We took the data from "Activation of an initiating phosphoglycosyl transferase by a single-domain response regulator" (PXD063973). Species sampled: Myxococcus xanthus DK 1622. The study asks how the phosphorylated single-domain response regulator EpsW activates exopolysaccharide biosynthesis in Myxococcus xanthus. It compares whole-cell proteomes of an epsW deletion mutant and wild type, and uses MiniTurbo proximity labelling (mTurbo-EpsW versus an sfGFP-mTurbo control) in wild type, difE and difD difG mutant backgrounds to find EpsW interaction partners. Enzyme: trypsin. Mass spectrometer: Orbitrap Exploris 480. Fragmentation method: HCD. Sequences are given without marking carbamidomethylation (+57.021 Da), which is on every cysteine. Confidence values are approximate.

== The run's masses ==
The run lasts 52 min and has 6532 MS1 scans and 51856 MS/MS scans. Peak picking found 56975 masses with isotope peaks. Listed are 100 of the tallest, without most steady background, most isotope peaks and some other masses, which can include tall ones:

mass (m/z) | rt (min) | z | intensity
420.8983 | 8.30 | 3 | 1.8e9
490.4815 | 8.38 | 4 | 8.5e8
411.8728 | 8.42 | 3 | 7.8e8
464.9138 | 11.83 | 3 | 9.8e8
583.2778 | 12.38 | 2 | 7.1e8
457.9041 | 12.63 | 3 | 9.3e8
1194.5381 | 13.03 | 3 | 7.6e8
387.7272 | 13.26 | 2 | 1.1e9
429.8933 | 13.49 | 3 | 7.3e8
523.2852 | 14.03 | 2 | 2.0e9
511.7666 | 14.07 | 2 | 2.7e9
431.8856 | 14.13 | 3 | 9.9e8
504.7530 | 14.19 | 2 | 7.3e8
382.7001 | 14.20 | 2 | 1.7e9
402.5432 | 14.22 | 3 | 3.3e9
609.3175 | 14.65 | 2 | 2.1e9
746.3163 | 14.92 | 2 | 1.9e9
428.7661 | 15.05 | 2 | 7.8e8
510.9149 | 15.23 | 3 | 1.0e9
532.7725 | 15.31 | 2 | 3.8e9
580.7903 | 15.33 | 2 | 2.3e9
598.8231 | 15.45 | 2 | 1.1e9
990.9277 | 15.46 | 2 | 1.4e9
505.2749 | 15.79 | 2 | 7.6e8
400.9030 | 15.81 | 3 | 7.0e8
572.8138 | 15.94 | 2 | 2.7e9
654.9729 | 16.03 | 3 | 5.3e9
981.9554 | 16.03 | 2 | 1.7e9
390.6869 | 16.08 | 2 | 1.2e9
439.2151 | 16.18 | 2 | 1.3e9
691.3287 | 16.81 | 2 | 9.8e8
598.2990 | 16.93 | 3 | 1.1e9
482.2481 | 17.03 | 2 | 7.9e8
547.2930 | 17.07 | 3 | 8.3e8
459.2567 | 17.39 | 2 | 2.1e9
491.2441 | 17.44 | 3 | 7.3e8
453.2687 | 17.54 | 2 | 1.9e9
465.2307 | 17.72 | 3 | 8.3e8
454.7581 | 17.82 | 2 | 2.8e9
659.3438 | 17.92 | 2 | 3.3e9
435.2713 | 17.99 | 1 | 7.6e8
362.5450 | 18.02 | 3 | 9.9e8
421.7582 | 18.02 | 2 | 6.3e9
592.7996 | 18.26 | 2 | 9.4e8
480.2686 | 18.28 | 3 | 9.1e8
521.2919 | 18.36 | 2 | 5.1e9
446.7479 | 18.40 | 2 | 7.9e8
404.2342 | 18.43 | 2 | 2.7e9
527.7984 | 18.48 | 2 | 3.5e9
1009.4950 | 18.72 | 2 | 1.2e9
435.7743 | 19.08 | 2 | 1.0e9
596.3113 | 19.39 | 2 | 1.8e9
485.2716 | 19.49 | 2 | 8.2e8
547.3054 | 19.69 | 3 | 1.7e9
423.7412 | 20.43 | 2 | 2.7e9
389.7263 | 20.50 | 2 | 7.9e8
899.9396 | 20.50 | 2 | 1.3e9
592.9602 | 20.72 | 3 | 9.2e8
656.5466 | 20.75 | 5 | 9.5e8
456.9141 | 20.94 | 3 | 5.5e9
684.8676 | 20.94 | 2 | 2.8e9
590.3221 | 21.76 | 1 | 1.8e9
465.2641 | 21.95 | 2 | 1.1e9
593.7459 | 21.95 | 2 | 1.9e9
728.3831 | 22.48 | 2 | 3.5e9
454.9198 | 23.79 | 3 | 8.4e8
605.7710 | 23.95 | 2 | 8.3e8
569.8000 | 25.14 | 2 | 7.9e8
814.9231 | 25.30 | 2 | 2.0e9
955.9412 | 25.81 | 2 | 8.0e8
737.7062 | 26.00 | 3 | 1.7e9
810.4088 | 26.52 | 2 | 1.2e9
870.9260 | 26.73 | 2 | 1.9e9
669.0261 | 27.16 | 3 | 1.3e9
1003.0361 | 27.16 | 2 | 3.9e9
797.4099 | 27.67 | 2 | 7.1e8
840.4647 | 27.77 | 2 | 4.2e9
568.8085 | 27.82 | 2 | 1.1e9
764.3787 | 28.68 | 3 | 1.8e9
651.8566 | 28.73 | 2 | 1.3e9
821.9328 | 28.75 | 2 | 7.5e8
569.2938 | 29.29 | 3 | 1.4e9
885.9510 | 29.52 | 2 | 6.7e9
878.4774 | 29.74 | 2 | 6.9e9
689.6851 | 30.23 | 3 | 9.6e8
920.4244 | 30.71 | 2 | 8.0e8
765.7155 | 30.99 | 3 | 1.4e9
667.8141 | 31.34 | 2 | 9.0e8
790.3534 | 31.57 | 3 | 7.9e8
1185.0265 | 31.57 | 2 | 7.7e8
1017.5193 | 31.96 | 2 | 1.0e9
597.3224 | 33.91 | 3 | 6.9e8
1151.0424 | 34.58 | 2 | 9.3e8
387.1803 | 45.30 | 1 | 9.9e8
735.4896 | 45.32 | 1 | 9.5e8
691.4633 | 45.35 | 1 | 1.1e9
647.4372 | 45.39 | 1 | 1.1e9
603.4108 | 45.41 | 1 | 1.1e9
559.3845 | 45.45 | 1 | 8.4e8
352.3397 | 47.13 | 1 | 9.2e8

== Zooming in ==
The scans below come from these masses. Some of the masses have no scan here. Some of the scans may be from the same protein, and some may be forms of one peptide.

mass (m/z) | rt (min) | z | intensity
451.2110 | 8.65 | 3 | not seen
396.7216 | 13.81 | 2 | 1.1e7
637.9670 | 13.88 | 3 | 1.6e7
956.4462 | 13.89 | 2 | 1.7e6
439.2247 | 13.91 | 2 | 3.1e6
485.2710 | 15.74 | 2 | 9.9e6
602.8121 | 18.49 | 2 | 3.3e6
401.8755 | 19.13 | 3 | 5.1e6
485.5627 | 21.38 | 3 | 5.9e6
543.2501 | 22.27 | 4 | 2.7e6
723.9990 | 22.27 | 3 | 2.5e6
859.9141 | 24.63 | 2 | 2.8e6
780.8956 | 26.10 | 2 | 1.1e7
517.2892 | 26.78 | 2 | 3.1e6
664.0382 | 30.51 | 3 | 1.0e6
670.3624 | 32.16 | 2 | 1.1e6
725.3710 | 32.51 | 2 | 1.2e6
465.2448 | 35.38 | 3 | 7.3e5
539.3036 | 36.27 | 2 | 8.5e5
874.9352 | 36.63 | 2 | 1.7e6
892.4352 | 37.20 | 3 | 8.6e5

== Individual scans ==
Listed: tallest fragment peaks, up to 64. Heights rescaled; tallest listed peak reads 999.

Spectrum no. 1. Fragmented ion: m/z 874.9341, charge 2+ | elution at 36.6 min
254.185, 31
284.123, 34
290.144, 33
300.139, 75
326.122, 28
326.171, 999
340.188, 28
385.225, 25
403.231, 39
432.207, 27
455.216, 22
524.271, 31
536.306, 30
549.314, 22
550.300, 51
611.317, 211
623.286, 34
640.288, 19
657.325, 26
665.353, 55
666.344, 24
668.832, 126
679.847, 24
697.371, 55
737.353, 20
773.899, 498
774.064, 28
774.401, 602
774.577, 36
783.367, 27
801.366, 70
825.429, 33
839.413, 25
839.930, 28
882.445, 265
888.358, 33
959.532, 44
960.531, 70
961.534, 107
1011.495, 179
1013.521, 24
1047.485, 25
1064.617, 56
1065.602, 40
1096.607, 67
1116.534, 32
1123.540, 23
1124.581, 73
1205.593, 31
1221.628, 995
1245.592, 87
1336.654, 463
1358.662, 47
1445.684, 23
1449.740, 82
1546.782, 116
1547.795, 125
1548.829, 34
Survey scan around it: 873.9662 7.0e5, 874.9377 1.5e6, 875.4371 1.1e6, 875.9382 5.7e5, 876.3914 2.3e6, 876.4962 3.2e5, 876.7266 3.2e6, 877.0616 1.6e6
Rank 1: AMPIDPLEGQFFIDR [near certain]
Protein: PilG (pilG, O30384)
Ion assignments: 326.17: PID internal, 1221.63: y10, 774.40: y13^2+ iso1, 773.90: y13^2+, 1336.65: y11, 882.45: y7, 611.32: y10^2+, 1011.50: y8, 668.83: y11^2+, 1547.80: y13 iso1, 1546.78: y13, 1449.74: y12, 300.14: b3, 1124.58: y9, 697.37: y5, 665.35: PIDPLE internal, 550.30: y4, 403.23: y3, 290.14: y2, 825.43: y6, 536.31: PIDPL internal, 340.19: PLE internal, 839.41: y14^2+, 385.23: y3-H2O, 455.22: DPLE internal

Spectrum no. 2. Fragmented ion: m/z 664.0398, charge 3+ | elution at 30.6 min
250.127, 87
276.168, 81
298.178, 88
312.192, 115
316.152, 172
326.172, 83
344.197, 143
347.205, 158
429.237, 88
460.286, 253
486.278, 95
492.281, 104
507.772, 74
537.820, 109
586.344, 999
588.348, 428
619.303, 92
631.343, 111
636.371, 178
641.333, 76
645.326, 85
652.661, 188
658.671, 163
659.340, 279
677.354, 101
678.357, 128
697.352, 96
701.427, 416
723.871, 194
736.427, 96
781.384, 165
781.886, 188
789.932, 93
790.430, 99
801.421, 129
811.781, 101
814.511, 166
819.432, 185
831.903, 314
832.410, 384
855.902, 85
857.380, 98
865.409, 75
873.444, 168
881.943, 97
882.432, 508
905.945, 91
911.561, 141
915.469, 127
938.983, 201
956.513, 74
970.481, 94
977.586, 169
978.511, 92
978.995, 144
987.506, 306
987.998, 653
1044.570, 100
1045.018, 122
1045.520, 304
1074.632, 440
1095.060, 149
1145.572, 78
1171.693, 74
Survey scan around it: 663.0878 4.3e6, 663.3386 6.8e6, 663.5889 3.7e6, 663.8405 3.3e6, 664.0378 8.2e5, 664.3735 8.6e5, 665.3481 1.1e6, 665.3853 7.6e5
Rank 1: LSKYPETPPYLLQLATR [near certain]
Protein: PilG (pilG, O30384)
Ion assignments: 586.34: y10^2+, 1074.63: y9, 588.35: y5, 701.43: y6, 460.29: y4, 819.43: b7, 977.59: y8, 814.51: y7, 347.21: y3, 801.42: b7-H2O, 312.19: b3-NH3, 537.82: y9^2+, 492.28: b4, 276.17: y2, 1171.69: y10

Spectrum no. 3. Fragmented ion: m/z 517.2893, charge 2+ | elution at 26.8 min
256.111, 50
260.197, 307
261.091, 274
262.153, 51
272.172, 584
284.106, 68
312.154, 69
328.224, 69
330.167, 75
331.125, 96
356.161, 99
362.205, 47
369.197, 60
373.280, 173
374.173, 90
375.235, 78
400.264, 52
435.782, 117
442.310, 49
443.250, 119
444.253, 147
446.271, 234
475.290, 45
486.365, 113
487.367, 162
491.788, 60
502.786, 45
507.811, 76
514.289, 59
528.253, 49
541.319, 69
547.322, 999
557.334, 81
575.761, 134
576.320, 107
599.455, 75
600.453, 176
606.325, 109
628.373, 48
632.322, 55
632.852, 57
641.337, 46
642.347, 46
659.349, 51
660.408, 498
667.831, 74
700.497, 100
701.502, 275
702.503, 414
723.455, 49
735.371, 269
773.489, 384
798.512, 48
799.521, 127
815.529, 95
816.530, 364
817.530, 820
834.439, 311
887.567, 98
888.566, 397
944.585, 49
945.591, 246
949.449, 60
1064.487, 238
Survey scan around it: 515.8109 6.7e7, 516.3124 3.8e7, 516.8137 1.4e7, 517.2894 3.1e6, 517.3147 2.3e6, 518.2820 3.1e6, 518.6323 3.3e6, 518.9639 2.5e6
Rank 1: EMLITALSR [near certain]
Protein: Probable ATP-binding protein YbiT (MXAN_0622, Q1DEN3)
Ion assignments: 547.32: y5, 660.41: y6, 773.49: y7, 261.09: b2, 446.27: y4, 444.25: y8-NH3^2+, 356.16: b3-H2O, 374.17: b3, 375.24: y3, 328.22: LIT internal, 262.15: y2, 659.35: b6, 641.34: b6-H2O
Probable co-eluting peptide: SGADTLLIIK/2 at m/z 515.81, with 260.20: y2, 331.13: b4, 373.28: y3, 486.37: y4, 599.46: y5, 700.50: y6, 815.53: y7

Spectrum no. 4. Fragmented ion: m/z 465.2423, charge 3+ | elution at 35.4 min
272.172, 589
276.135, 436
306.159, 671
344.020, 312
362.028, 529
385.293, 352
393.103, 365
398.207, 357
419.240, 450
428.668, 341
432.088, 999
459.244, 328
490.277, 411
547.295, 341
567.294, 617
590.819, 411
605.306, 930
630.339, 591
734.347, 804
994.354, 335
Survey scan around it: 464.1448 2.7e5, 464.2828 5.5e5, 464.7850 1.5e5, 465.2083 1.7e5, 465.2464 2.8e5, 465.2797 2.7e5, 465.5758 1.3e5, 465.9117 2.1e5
Rank 1: TVFQALEDAFPR [near certain]
Protein: Probable ATP-binding protein YbiT (MXAN_0622, Q1DEN3)
Ion assignments: 605.31: y5, 734.35: y6, 272.17: y2, 419.24: y3, 490.28: y4

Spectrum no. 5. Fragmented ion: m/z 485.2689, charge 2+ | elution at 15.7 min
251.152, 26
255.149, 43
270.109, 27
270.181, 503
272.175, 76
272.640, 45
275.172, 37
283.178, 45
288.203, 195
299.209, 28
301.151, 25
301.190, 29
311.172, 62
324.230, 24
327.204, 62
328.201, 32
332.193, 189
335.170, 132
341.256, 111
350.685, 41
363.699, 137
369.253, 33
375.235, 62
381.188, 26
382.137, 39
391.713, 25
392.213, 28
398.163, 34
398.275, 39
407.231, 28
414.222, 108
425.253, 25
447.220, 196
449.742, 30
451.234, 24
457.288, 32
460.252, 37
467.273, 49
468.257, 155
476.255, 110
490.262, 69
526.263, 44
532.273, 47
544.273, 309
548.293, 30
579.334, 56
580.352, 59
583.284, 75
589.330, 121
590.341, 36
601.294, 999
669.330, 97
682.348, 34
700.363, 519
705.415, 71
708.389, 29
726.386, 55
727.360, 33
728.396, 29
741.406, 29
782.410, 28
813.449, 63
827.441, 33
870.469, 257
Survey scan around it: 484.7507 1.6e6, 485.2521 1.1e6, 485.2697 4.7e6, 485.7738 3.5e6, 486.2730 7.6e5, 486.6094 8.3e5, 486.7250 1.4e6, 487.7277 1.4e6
Rank 1: VGLVGPN(deam)GAGK [very likely]
Protein: Probable ATP-binding protein YbiT (MXAN_0622, Q1DEN3)
Ion assignments: 601.29: y7, 700.36: y8, 270.18: b3, 544.27: y6, 870.47: y10, 447.22: y5, 332.19: y4, 341.26: a4, 813.45: y9, 327.20: GLVG internal, 272.64: y6^2+, 350.69: y8^2+, 275.17: y3, 369.25: b4, 407.23: y9^2+, 270.11: GPN(deam) internal, 301.15: y7^2+

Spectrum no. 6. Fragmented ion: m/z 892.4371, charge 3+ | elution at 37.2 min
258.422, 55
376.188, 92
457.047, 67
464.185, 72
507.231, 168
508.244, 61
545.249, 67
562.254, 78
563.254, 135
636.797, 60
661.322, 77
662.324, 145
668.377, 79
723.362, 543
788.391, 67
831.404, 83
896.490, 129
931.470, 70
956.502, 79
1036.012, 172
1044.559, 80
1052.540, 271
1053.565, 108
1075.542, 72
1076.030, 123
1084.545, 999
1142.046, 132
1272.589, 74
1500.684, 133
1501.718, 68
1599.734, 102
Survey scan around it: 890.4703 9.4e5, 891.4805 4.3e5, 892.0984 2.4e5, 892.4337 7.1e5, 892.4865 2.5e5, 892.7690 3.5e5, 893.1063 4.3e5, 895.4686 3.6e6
Rank 1: MLFDPPNFLVLDEPTNHLDM(ox)ATK picked at isotope +1 [very likely]; or MLFDPPNFLVLDEPTNH(ox)LDMATK picked at isotope +1 [long shot]
Protein: Probable ATP-binding protein YbiT (MXAN_0622, Q1DEN3)
Ion assignments (first sequence): 1084.55: y19^2+, 1052.54: y19-CH4SO^2+, 1036.01: y18^2+, 507.23: b4, 563.25: y5-H2O, 1500.68: y13, 1142.05: y20^2+, 1076.03: y19-NH3^2+, 376.19: LFD internal, 831.40: y7, 668.38: PPNFLV internal, 1272.59: y11, 1075.54: b9, 636.80: y11^2+

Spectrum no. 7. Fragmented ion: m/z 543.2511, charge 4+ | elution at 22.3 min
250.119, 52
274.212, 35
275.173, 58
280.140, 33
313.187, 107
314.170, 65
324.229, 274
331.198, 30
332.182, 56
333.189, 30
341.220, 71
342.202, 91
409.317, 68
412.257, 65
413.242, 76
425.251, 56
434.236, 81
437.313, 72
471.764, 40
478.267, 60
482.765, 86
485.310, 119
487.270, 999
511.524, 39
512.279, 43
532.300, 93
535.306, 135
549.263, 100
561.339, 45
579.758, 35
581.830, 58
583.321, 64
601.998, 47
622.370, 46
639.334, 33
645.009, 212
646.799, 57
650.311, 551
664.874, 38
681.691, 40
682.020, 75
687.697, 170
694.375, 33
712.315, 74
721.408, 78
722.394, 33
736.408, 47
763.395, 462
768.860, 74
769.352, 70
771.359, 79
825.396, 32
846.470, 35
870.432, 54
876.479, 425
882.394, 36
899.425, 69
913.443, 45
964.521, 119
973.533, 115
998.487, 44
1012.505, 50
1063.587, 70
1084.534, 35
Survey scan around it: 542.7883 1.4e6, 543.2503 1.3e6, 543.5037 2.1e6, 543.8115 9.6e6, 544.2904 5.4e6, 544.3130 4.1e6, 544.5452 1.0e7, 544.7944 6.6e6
Rank 1: NYDGALLMTSHDREFMNR [toss-up]
Protein: Probable ATP-binding protein YbiT (MXAN_0622, Q1DEN3), if the peptide is right
Ion assignments: 712.32: y11^2+, 768.86: y12^2+, 646.80: y10^2+, 250.12: a2, 825.40: y13^2+
Probable co-eluting peptide: LPLITDTSAR/2 at m/z 543.81, with 324.23: b3, 333.19: y3, 434.24: y4, 437.31: b4, 549.26: y5, 650.31: y6, 763.40: y7, 876.48: y8, 973.53: y9

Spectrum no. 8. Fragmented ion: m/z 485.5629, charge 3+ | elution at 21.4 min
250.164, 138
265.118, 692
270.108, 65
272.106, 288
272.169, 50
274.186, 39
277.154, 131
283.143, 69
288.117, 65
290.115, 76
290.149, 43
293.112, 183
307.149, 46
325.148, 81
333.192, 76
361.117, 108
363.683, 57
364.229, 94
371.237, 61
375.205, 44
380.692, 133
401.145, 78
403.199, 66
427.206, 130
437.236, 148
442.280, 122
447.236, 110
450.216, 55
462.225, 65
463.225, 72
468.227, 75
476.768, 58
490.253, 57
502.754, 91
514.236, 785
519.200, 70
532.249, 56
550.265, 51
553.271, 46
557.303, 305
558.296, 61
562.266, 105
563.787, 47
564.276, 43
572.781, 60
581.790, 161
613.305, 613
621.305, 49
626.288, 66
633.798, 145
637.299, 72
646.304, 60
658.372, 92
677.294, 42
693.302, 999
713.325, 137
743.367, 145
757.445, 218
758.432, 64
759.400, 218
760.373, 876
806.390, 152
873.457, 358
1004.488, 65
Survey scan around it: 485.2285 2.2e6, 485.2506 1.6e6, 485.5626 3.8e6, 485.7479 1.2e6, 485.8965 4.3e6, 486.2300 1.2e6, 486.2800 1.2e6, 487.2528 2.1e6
Rank 1: YEGTMLFVSHDR [near certain]
Protein: Probable ATP-binding protein YbiT (MXAN_0622, Q1DEN3)
Ion assignments: 760.37: y6, 514.24: y4, 265.12: a2, 613.31: y5, 873.46: y7, 272.11: GTM-H2O internal, 293.11: b2, 581.79: y10^2+, 437.24: y7^2+, 380.69: y6^2+, 427.21: y3, 502.75: y8^2+, 290.12: GTM internal, 637.30: y11-H2O^2+, 403.20: GTML internal, 288.12: EGT internal, 1004.49: y8, 270.11: EGT-H2O internal, 572.78: y10-H2O^2+, 646.30: y11^2+, 553.27: y9^2+, 290.15: y2, 677.29: b6-H2O

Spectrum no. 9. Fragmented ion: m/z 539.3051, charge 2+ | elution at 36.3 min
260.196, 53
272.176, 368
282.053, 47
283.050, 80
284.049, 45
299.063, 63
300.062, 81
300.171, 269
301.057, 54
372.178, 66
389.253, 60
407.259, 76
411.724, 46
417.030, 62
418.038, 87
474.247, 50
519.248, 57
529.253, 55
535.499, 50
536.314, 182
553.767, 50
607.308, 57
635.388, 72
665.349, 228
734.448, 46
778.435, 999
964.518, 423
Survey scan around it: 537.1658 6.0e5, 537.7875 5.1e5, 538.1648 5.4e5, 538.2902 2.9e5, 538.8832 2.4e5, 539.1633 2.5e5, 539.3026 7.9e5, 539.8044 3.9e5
Rank 1: IWLEEFLK [near certain]
Protein: Probable ATP-binding protein YbiT (MXAN_0622, Q1DEN3)
Ion assignments: 778.44: y6, 964.52: y7, 272.18: a2, 300.17: b2, 665.35: y5, 536.31: y4, 407.26: y3, 372.18: LEE internal, 389.25: y3-H2O, 519.25: LEEF internal, 260.20: y2, 474.25: y7-NH3^2+

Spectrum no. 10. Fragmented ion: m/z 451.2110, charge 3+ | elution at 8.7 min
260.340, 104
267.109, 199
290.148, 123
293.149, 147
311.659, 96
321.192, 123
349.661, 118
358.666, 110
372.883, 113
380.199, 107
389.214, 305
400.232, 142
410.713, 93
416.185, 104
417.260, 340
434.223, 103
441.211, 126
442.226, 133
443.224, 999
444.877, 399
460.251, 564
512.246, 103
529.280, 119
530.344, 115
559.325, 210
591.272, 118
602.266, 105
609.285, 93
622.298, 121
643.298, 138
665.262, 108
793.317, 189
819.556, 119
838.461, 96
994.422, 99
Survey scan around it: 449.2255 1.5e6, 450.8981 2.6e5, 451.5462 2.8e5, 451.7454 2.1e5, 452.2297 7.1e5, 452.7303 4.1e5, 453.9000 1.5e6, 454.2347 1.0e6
Rank 1: EHPDEGQVAVDR [near certain]
Protein: Probable ATP-binding protein YbiT (MXAN_0622, Q1DEN3)
Ion assignments: 443.22: y4-NH3, 460.25: y4, 389.21: y3, 559.33: y5, 267.11: b2, 793.32: b7, 290.15: y2, 665.26: b6

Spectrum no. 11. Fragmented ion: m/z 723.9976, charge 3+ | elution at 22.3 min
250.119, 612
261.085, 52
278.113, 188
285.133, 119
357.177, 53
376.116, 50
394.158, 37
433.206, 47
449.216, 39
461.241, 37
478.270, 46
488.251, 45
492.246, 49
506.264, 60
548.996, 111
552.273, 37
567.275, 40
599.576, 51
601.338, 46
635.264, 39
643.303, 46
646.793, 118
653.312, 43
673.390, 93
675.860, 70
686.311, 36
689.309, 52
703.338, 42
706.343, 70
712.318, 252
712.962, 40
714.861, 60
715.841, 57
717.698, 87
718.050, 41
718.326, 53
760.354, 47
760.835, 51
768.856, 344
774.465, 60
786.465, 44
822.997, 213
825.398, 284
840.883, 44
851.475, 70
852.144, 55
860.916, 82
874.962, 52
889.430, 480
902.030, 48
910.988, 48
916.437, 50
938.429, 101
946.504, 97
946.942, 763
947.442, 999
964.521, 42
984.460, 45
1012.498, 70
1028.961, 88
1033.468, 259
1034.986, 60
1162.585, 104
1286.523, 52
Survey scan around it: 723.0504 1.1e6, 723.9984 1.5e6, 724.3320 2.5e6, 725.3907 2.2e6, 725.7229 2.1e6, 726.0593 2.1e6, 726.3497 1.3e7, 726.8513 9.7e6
Rank 1: NYDGALLMTSHDREFMNR [very likely]
Protein: Probable ATP-binding protein YbiT (MXAN_0622, Q1DEN3)
Ion assignments: 947.44: y16^2+ iso1, 946.94: y16^2+, 250.12: a2, 889.43: y15^2+, 768.86: y12^2+, 825.40: y13^2+, 712.32: y11^2+, 278.11: b2, 646.79: y10^2+, 938.43: y16-NH3^2+, 860.92: y14^2+, 718.33: precursor-NH3^3+, 357.18: DGAL internal, 261.09: b2-NH3, 376.12: b3-NH3, 567.28: y4

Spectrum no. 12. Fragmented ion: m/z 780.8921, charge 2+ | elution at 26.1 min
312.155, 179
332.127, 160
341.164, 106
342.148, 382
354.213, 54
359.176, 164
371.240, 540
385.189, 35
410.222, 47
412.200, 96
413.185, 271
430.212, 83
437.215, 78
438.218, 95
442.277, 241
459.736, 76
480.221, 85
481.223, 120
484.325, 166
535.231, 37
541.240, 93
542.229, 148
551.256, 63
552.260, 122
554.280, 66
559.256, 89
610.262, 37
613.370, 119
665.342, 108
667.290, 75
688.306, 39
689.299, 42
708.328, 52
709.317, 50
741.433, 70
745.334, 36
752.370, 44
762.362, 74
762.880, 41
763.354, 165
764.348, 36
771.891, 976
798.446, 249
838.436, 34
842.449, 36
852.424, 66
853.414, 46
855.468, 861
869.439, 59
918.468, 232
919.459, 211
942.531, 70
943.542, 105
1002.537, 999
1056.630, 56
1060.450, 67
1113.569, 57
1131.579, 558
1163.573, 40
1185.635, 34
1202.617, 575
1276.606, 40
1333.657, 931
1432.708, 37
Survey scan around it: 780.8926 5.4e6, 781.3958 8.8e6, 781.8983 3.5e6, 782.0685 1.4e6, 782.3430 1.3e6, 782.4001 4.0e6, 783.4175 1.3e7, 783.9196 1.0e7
Rank 1: QVMAEFGGQELPVR [near certain]
Protein: Cytidine deaminase (cdd, Q1D0H9)
Ion assignments: 1002.54: y9, 771.89: precursor-H2O^2+, 1333.66: y12, 855.47: y8, 1202.62: y11, 1131.58: y10, 371.24: y3, 342.15: b3-NH3, 413.19: b4-NH3, 798.45: y7, 484.33: y4, 359.18: b3, 332.13: MAE internal, 542.23: b5-NH3, 613.37: y5, 341.16: b3-H2O, 412.20: b4-H2O, 541.24: b5-H2O, 559.26: b5, 430.21: b4, 741.43: y6, 1060.45: b10-NH3, 1113.57: y10-H2O, 354.21: y3-NH3, 689.30: b6-NH3, 688.31: b6-H2O, 745.33: b7-H2O, 838.44: y8-NH3

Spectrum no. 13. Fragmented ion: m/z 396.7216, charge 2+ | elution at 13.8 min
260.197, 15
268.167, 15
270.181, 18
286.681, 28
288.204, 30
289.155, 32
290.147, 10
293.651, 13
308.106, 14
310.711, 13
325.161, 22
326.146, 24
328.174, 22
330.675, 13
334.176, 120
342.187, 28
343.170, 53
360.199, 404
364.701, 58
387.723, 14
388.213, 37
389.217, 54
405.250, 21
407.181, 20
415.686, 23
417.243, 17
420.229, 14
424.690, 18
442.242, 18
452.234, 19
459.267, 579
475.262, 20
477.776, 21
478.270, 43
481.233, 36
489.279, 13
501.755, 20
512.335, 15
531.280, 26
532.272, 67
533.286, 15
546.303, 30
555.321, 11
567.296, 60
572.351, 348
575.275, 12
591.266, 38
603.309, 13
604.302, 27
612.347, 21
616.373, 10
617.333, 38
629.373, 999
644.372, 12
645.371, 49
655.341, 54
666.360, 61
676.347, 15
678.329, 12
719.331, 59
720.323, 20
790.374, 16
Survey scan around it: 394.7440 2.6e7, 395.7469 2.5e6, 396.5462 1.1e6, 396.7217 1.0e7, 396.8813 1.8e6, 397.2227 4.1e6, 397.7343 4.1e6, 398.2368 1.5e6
Rank 1: YGLVQGR [near certain]
Protein: Probable ATP-binding protein YbiT (MXAN_0622, Q1DEN3)
Ion assignments: 629.37: y6, 459.27: y4, 360.20: y3, 572.35: y5, 334.18: b3, 343.17: y3-NH3, 388.21: precursor-NH3^2+, 342.19: y3-H2O, 286.68: y5^2+, 612.35: y6-NH3, 270.18: GLV internal, 442.24: y4-NH3, 555.32: y5-NH3

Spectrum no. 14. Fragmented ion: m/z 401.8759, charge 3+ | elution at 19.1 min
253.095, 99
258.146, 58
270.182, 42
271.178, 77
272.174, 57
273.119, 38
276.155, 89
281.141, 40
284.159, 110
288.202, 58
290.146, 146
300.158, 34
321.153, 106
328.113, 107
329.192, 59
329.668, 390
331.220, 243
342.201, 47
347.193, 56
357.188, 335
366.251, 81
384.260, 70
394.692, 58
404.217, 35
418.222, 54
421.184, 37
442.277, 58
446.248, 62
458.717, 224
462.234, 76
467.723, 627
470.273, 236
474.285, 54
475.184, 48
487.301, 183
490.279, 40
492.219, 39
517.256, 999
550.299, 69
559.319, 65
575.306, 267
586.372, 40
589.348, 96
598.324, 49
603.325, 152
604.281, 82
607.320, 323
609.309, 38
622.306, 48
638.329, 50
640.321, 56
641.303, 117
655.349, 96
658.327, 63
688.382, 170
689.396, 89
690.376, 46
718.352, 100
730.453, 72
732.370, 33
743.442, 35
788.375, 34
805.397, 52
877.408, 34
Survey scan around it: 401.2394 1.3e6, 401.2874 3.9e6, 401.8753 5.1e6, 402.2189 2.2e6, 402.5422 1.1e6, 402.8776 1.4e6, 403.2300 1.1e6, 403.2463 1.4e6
Rank 1: GLVEFPDDRR [near certain]
Protein: PilG (pilG, O30384)
Ion assignments: 517.26: y8^2+, 467.72: y7^2+, 329.67: y5^2+, 331.22: y2, 458.72: y7-H2O^2+, 641.30: y5-NH3, 328.11: PDD internal, 321.15: y5-NH3^2+, 658.33: y5, 446.25: y3, 394.69: y6-NH3^2+, 640.32: y5-H2O, 805.40: y6, 475.18: FPDD internal, 342.20: LVE internal, 270.18: b3, 281.14: y4^2+, 788.38: y6-NH3

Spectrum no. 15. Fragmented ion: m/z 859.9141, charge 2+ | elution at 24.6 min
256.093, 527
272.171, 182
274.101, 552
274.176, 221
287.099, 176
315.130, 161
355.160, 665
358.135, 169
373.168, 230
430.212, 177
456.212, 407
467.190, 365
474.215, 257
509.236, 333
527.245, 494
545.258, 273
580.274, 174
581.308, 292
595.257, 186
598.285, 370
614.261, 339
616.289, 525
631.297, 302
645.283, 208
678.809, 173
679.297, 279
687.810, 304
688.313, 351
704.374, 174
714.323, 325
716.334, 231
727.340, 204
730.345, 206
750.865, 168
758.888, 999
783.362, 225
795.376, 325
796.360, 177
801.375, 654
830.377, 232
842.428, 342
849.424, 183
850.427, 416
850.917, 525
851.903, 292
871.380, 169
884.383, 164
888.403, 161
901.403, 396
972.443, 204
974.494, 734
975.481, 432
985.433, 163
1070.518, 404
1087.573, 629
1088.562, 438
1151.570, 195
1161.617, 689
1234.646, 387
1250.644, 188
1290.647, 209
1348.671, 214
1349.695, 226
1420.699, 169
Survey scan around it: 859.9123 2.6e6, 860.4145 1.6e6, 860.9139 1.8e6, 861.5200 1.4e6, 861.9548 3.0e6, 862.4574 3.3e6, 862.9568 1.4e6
Rank 1: no confident match

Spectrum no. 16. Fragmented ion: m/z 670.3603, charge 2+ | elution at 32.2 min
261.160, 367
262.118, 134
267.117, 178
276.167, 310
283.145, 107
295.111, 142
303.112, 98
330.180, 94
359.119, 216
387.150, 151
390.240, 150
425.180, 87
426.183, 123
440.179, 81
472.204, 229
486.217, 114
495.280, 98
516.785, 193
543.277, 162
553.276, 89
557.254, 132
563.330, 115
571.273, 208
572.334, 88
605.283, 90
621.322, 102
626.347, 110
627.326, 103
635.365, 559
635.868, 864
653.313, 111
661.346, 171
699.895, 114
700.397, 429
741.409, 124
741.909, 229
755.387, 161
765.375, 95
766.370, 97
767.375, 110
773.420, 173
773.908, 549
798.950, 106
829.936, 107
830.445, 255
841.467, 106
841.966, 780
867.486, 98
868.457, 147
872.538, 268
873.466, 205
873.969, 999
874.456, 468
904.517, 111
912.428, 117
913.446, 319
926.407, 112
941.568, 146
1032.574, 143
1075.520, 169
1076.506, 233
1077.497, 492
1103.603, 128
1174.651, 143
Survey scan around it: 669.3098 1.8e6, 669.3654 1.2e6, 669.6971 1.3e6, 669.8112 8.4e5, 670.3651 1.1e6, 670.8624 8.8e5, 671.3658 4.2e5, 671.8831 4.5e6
Rank 1: no reliable match

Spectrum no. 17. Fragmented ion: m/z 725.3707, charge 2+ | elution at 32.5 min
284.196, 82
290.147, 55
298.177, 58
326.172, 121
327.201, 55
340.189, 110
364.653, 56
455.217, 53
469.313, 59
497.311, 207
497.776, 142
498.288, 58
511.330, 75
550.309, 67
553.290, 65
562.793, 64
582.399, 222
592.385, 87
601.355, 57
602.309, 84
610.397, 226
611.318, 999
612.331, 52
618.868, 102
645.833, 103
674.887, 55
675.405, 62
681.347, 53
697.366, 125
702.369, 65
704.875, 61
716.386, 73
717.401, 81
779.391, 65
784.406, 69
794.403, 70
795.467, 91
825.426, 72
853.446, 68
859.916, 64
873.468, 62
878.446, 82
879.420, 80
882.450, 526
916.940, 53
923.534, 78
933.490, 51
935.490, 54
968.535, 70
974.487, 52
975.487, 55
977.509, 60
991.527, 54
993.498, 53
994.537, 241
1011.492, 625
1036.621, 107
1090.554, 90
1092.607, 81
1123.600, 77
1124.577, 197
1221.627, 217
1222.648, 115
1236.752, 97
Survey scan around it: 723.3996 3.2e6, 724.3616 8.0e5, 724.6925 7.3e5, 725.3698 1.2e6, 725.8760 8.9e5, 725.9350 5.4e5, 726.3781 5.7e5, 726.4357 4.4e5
Relative to scan 1, the neutral mass is about 299.13 Da lighter. Shared peaks include that scan's y2, y5, y6, y7, y8, y9, y10 and y10^2+.
Rank 1: IDPLEGQFFIDR [near certain]
Protein: PilG (pilG, O30384)
Ion assignments: 611.32: y10^2+, 1011.49: y8, 882.45: y7, 1221.63: y10, 1124.58: y9, 697.37: y5, 326.17: b3, 340.19: PLE internal, 602.31: y10-H2O^2+, 825.43: y6, 562.79: y9^2+, 298.18: a3, 290.15: y2, 455.22: DPLE internal

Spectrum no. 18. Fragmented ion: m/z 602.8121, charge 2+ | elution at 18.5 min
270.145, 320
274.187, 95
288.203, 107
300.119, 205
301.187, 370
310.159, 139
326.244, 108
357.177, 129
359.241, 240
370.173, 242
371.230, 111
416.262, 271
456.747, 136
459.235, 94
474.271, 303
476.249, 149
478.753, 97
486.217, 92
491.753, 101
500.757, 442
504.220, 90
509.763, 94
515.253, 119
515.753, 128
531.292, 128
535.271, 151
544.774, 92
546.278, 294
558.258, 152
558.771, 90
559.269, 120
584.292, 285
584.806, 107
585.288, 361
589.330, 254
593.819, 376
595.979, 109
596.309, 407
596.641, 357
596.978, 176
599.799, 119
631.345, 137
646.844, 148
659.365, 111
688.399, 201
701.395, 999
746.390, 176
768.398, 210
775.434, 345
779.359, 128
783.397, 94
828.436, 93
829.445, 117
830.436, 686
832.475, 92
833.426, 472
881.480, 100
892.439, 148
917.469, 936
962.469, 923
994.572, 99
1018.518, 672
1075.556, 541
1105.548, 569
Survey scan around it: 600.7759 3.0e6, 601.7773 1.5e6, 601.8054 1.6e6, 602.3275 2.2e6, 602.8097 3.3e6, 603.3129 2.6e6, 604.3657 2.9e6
Rank 1: VSTSEVQDALR [near certain]
Protein: VWA domain-containing protein (MXAN_3786, Q1D5V5)
Ion assignments: 701.40: y6, 917.47: y8, 830.44: y7, 1018.52: y9, 1105.55: y10, 500.76: y9-H2O^2+, 585.29: b6-H2O, 270.15: b3-H2O, 474.27: y4, 359.24: y3, 357.18: b4-H2O, 288.20: y2, 459.24: y8^2+, 509.76: y9^2+, 486.22: b5-H2O

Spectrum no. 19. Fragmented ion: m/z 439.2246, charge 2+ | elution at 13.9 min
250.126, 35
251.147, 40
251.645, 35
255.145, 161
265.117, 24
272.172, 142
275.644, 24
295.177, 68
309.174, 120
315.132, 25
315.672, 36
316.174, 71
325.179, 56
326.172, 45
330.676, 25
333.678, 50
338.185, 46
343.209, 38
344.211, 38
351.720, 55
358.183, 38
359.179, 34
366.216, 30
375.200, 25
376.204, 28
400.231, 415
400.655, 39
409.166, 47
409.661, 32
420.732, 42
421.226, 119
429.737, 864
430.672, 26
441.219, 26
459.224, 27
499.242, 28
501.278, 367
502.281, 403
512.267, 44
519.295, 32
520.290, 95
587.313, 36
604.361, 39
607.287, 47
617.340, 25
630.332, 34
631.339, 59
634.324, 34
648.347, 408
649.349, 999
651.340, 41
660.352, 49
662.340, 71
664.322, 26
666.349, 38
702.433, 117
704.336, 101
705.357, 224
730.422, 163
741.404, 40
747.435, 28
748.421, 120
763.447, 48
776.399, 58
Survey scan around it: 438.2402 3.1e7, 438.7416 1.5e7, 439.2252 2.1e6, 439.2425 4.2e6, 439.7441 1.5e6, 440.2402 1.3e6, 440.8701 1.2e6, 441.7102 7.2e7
Rank 1: TAADQLMK [very likely]
Protein: PilG (pilG, O30384)
Ion assignments: 705.36: y6, 776.40: y7, 634.32: y5, 519.30: y4
Probable co-eluting peptide: QVFTGAPR/2 at m/z 438.24, with 272.17: y2, 343.21: y3, 375.20: b3, 400.23: y4, 501.28: y5, 648.35: y6

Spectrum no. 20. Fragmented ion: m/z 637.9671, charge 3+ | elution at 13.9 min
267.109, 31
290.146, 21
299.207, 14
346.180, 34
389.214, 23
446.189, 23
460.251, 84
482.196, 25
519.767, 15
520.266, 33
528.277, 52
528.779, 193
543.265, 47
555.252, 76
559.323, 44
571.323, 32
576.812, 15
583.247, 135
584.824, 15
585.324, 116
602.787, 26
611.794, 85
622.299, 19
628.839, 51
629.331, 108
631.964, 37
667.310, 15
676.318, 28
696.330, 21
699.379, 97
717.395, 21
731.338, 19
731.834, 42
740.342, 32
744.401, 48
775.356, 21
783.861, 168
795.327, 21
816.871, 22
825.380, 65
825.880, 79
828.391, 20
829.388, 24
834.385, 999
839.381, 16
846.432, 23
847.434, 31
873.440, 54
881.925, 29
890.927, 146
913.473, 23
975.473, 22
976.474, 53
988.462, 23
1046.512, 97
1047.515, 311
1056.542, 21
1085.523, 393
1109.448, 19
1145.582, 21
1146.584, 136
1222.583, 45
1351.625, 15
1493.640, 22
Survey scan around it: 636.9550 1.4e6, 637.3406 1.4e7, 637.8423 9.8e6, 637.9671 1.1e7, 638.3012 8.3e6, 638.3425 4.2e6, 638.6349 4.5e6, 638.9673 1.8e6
Relative to scan 10, the neutral mass is about 560.27 Da heavier. Recurring here: scan 10's y2, y3, y4 and y5.
Rank 1: MITSQEHPDEGQVAVDR [near certain]
Protein: Probable ATP-binding protein YbiT (MXAN_0622, Q1DEN3)
Ion assignments: 834.39: y15^2+, 1085.52: y10, 783.86: y14^2+, 890.93: y16^2+, 611.79: y11^2+, 460.25: y4, 825.88: y15-NH3^2+, 825.38: y15-H2O^2+, 873.44: y8, 744.40: y7, 543.27: y10^2+, 1222.58: y11, 559.32: y5, 731.83: y13-NH3^2+, 631.96: precursor-H2O^3+, 346.18: b3, 740.34: y13^2+, 267.11: EH internal, 881.93: y16-H2O^2+, 676.32: y12^2+, 602.79: y11-H2O^2+, 482.20: SQEH internal, 446.19: TSQE internal, 389.21: y3, 988.46: y9, 290.15: y2, 731.34: y13-H2O^2+, 1351.63: y12, 667.31: y12-H2O^2+

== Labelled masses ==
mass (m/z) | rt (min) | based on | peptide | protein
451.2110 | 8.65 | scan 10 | EHPDEGQVAVDR | Probable ATP-binding protein YbiT (Q1DEN3)
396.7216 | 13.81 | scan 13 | YGLVQGR | Probable ATP-binding protein YbiT (Q1DEN3)
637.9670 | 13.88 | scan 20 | MITSQEHPDEGQVAVDR | Probable ATP-binding protein YbiT (Q1DEN3)
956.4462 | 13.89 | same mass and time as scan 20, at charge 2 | MITSQEHPDEGQVAVDR | Probable ATP-binding protein YbiT (Q1DEN3)
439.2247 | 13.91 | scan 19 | TAADQLMK | pilG
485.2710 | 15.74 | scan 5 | VGLVGPN(deam)GAGK | Probable ATP-binding protein YbiT (Q1DEN3)
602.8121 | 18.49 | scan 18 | VSTSEVQDALR | VWA domain-containing protein (Q1D5V5)
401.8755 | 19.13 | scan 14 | GLVEFPDDRR | pilG
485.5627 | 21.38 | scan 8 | YEGTMLFVSHDR | Probable ATP-binding protein YbiT (Q1DEN3)
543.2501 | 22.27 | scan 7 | NYDGALLMTSHDREFMNR (uncertain) | Probable ATP-binding protein YbiT (Q1DEN3), if the peptide is right
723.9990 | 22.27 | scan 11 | NYDGALLMTSHDREFMNR | Probable ATP-binding protein YbiT (Q1DEN3)
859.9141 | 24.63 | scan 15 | unassigned | -
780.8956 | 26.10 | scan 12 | QVMAEFGGQELPVR | cdd
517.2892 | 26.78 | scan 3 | EMLITALSR | Probable ATP-binding protein YbiT (Q1DEN3)
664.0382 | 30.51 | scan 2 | LSKYPETPPYLLQLATR | pilG
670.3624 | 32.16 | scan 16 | unassigned | -
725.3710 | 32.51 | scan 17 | IDPLEGQFFIDR | pilG
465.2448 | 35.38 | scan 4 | TVFQALEDAFPR | Probable ATP-binding protein YbiT (Q1DEN3)
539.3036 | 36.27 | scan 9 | IWLEEFLK | Probable ATP-binding protein YbiT (Q1DEN3)
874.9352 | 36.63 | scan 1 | AMPIDPLEGQFFIDR | pilG
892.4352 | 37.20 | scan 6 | MLFDPPNFLVLDEPTNHLDM(ox)ATK picked at isotope +1 (site uncertain) | Probable ATP-binding protein YbiT (Q1DEN3)

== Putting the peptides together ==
- Scans 1, 2, 14, 17 and 19: 5 peptides of PilG (pilG, O30384). These scans cover residues 148-157, 175-199 and 275-289 of its 331 residues.
- Scans 3, 4, 5, 6, 8, 9, 10, 11, 13 and 20: 10 peptides of Probable ATP-binding protein YbiT (MXAN_0622, Q1DEN3). These scans cover residues 30-40, 46-62, 122-128, 198-223, 405-416 and 456-499 of its 540 residues. Scan 7 may belong here too.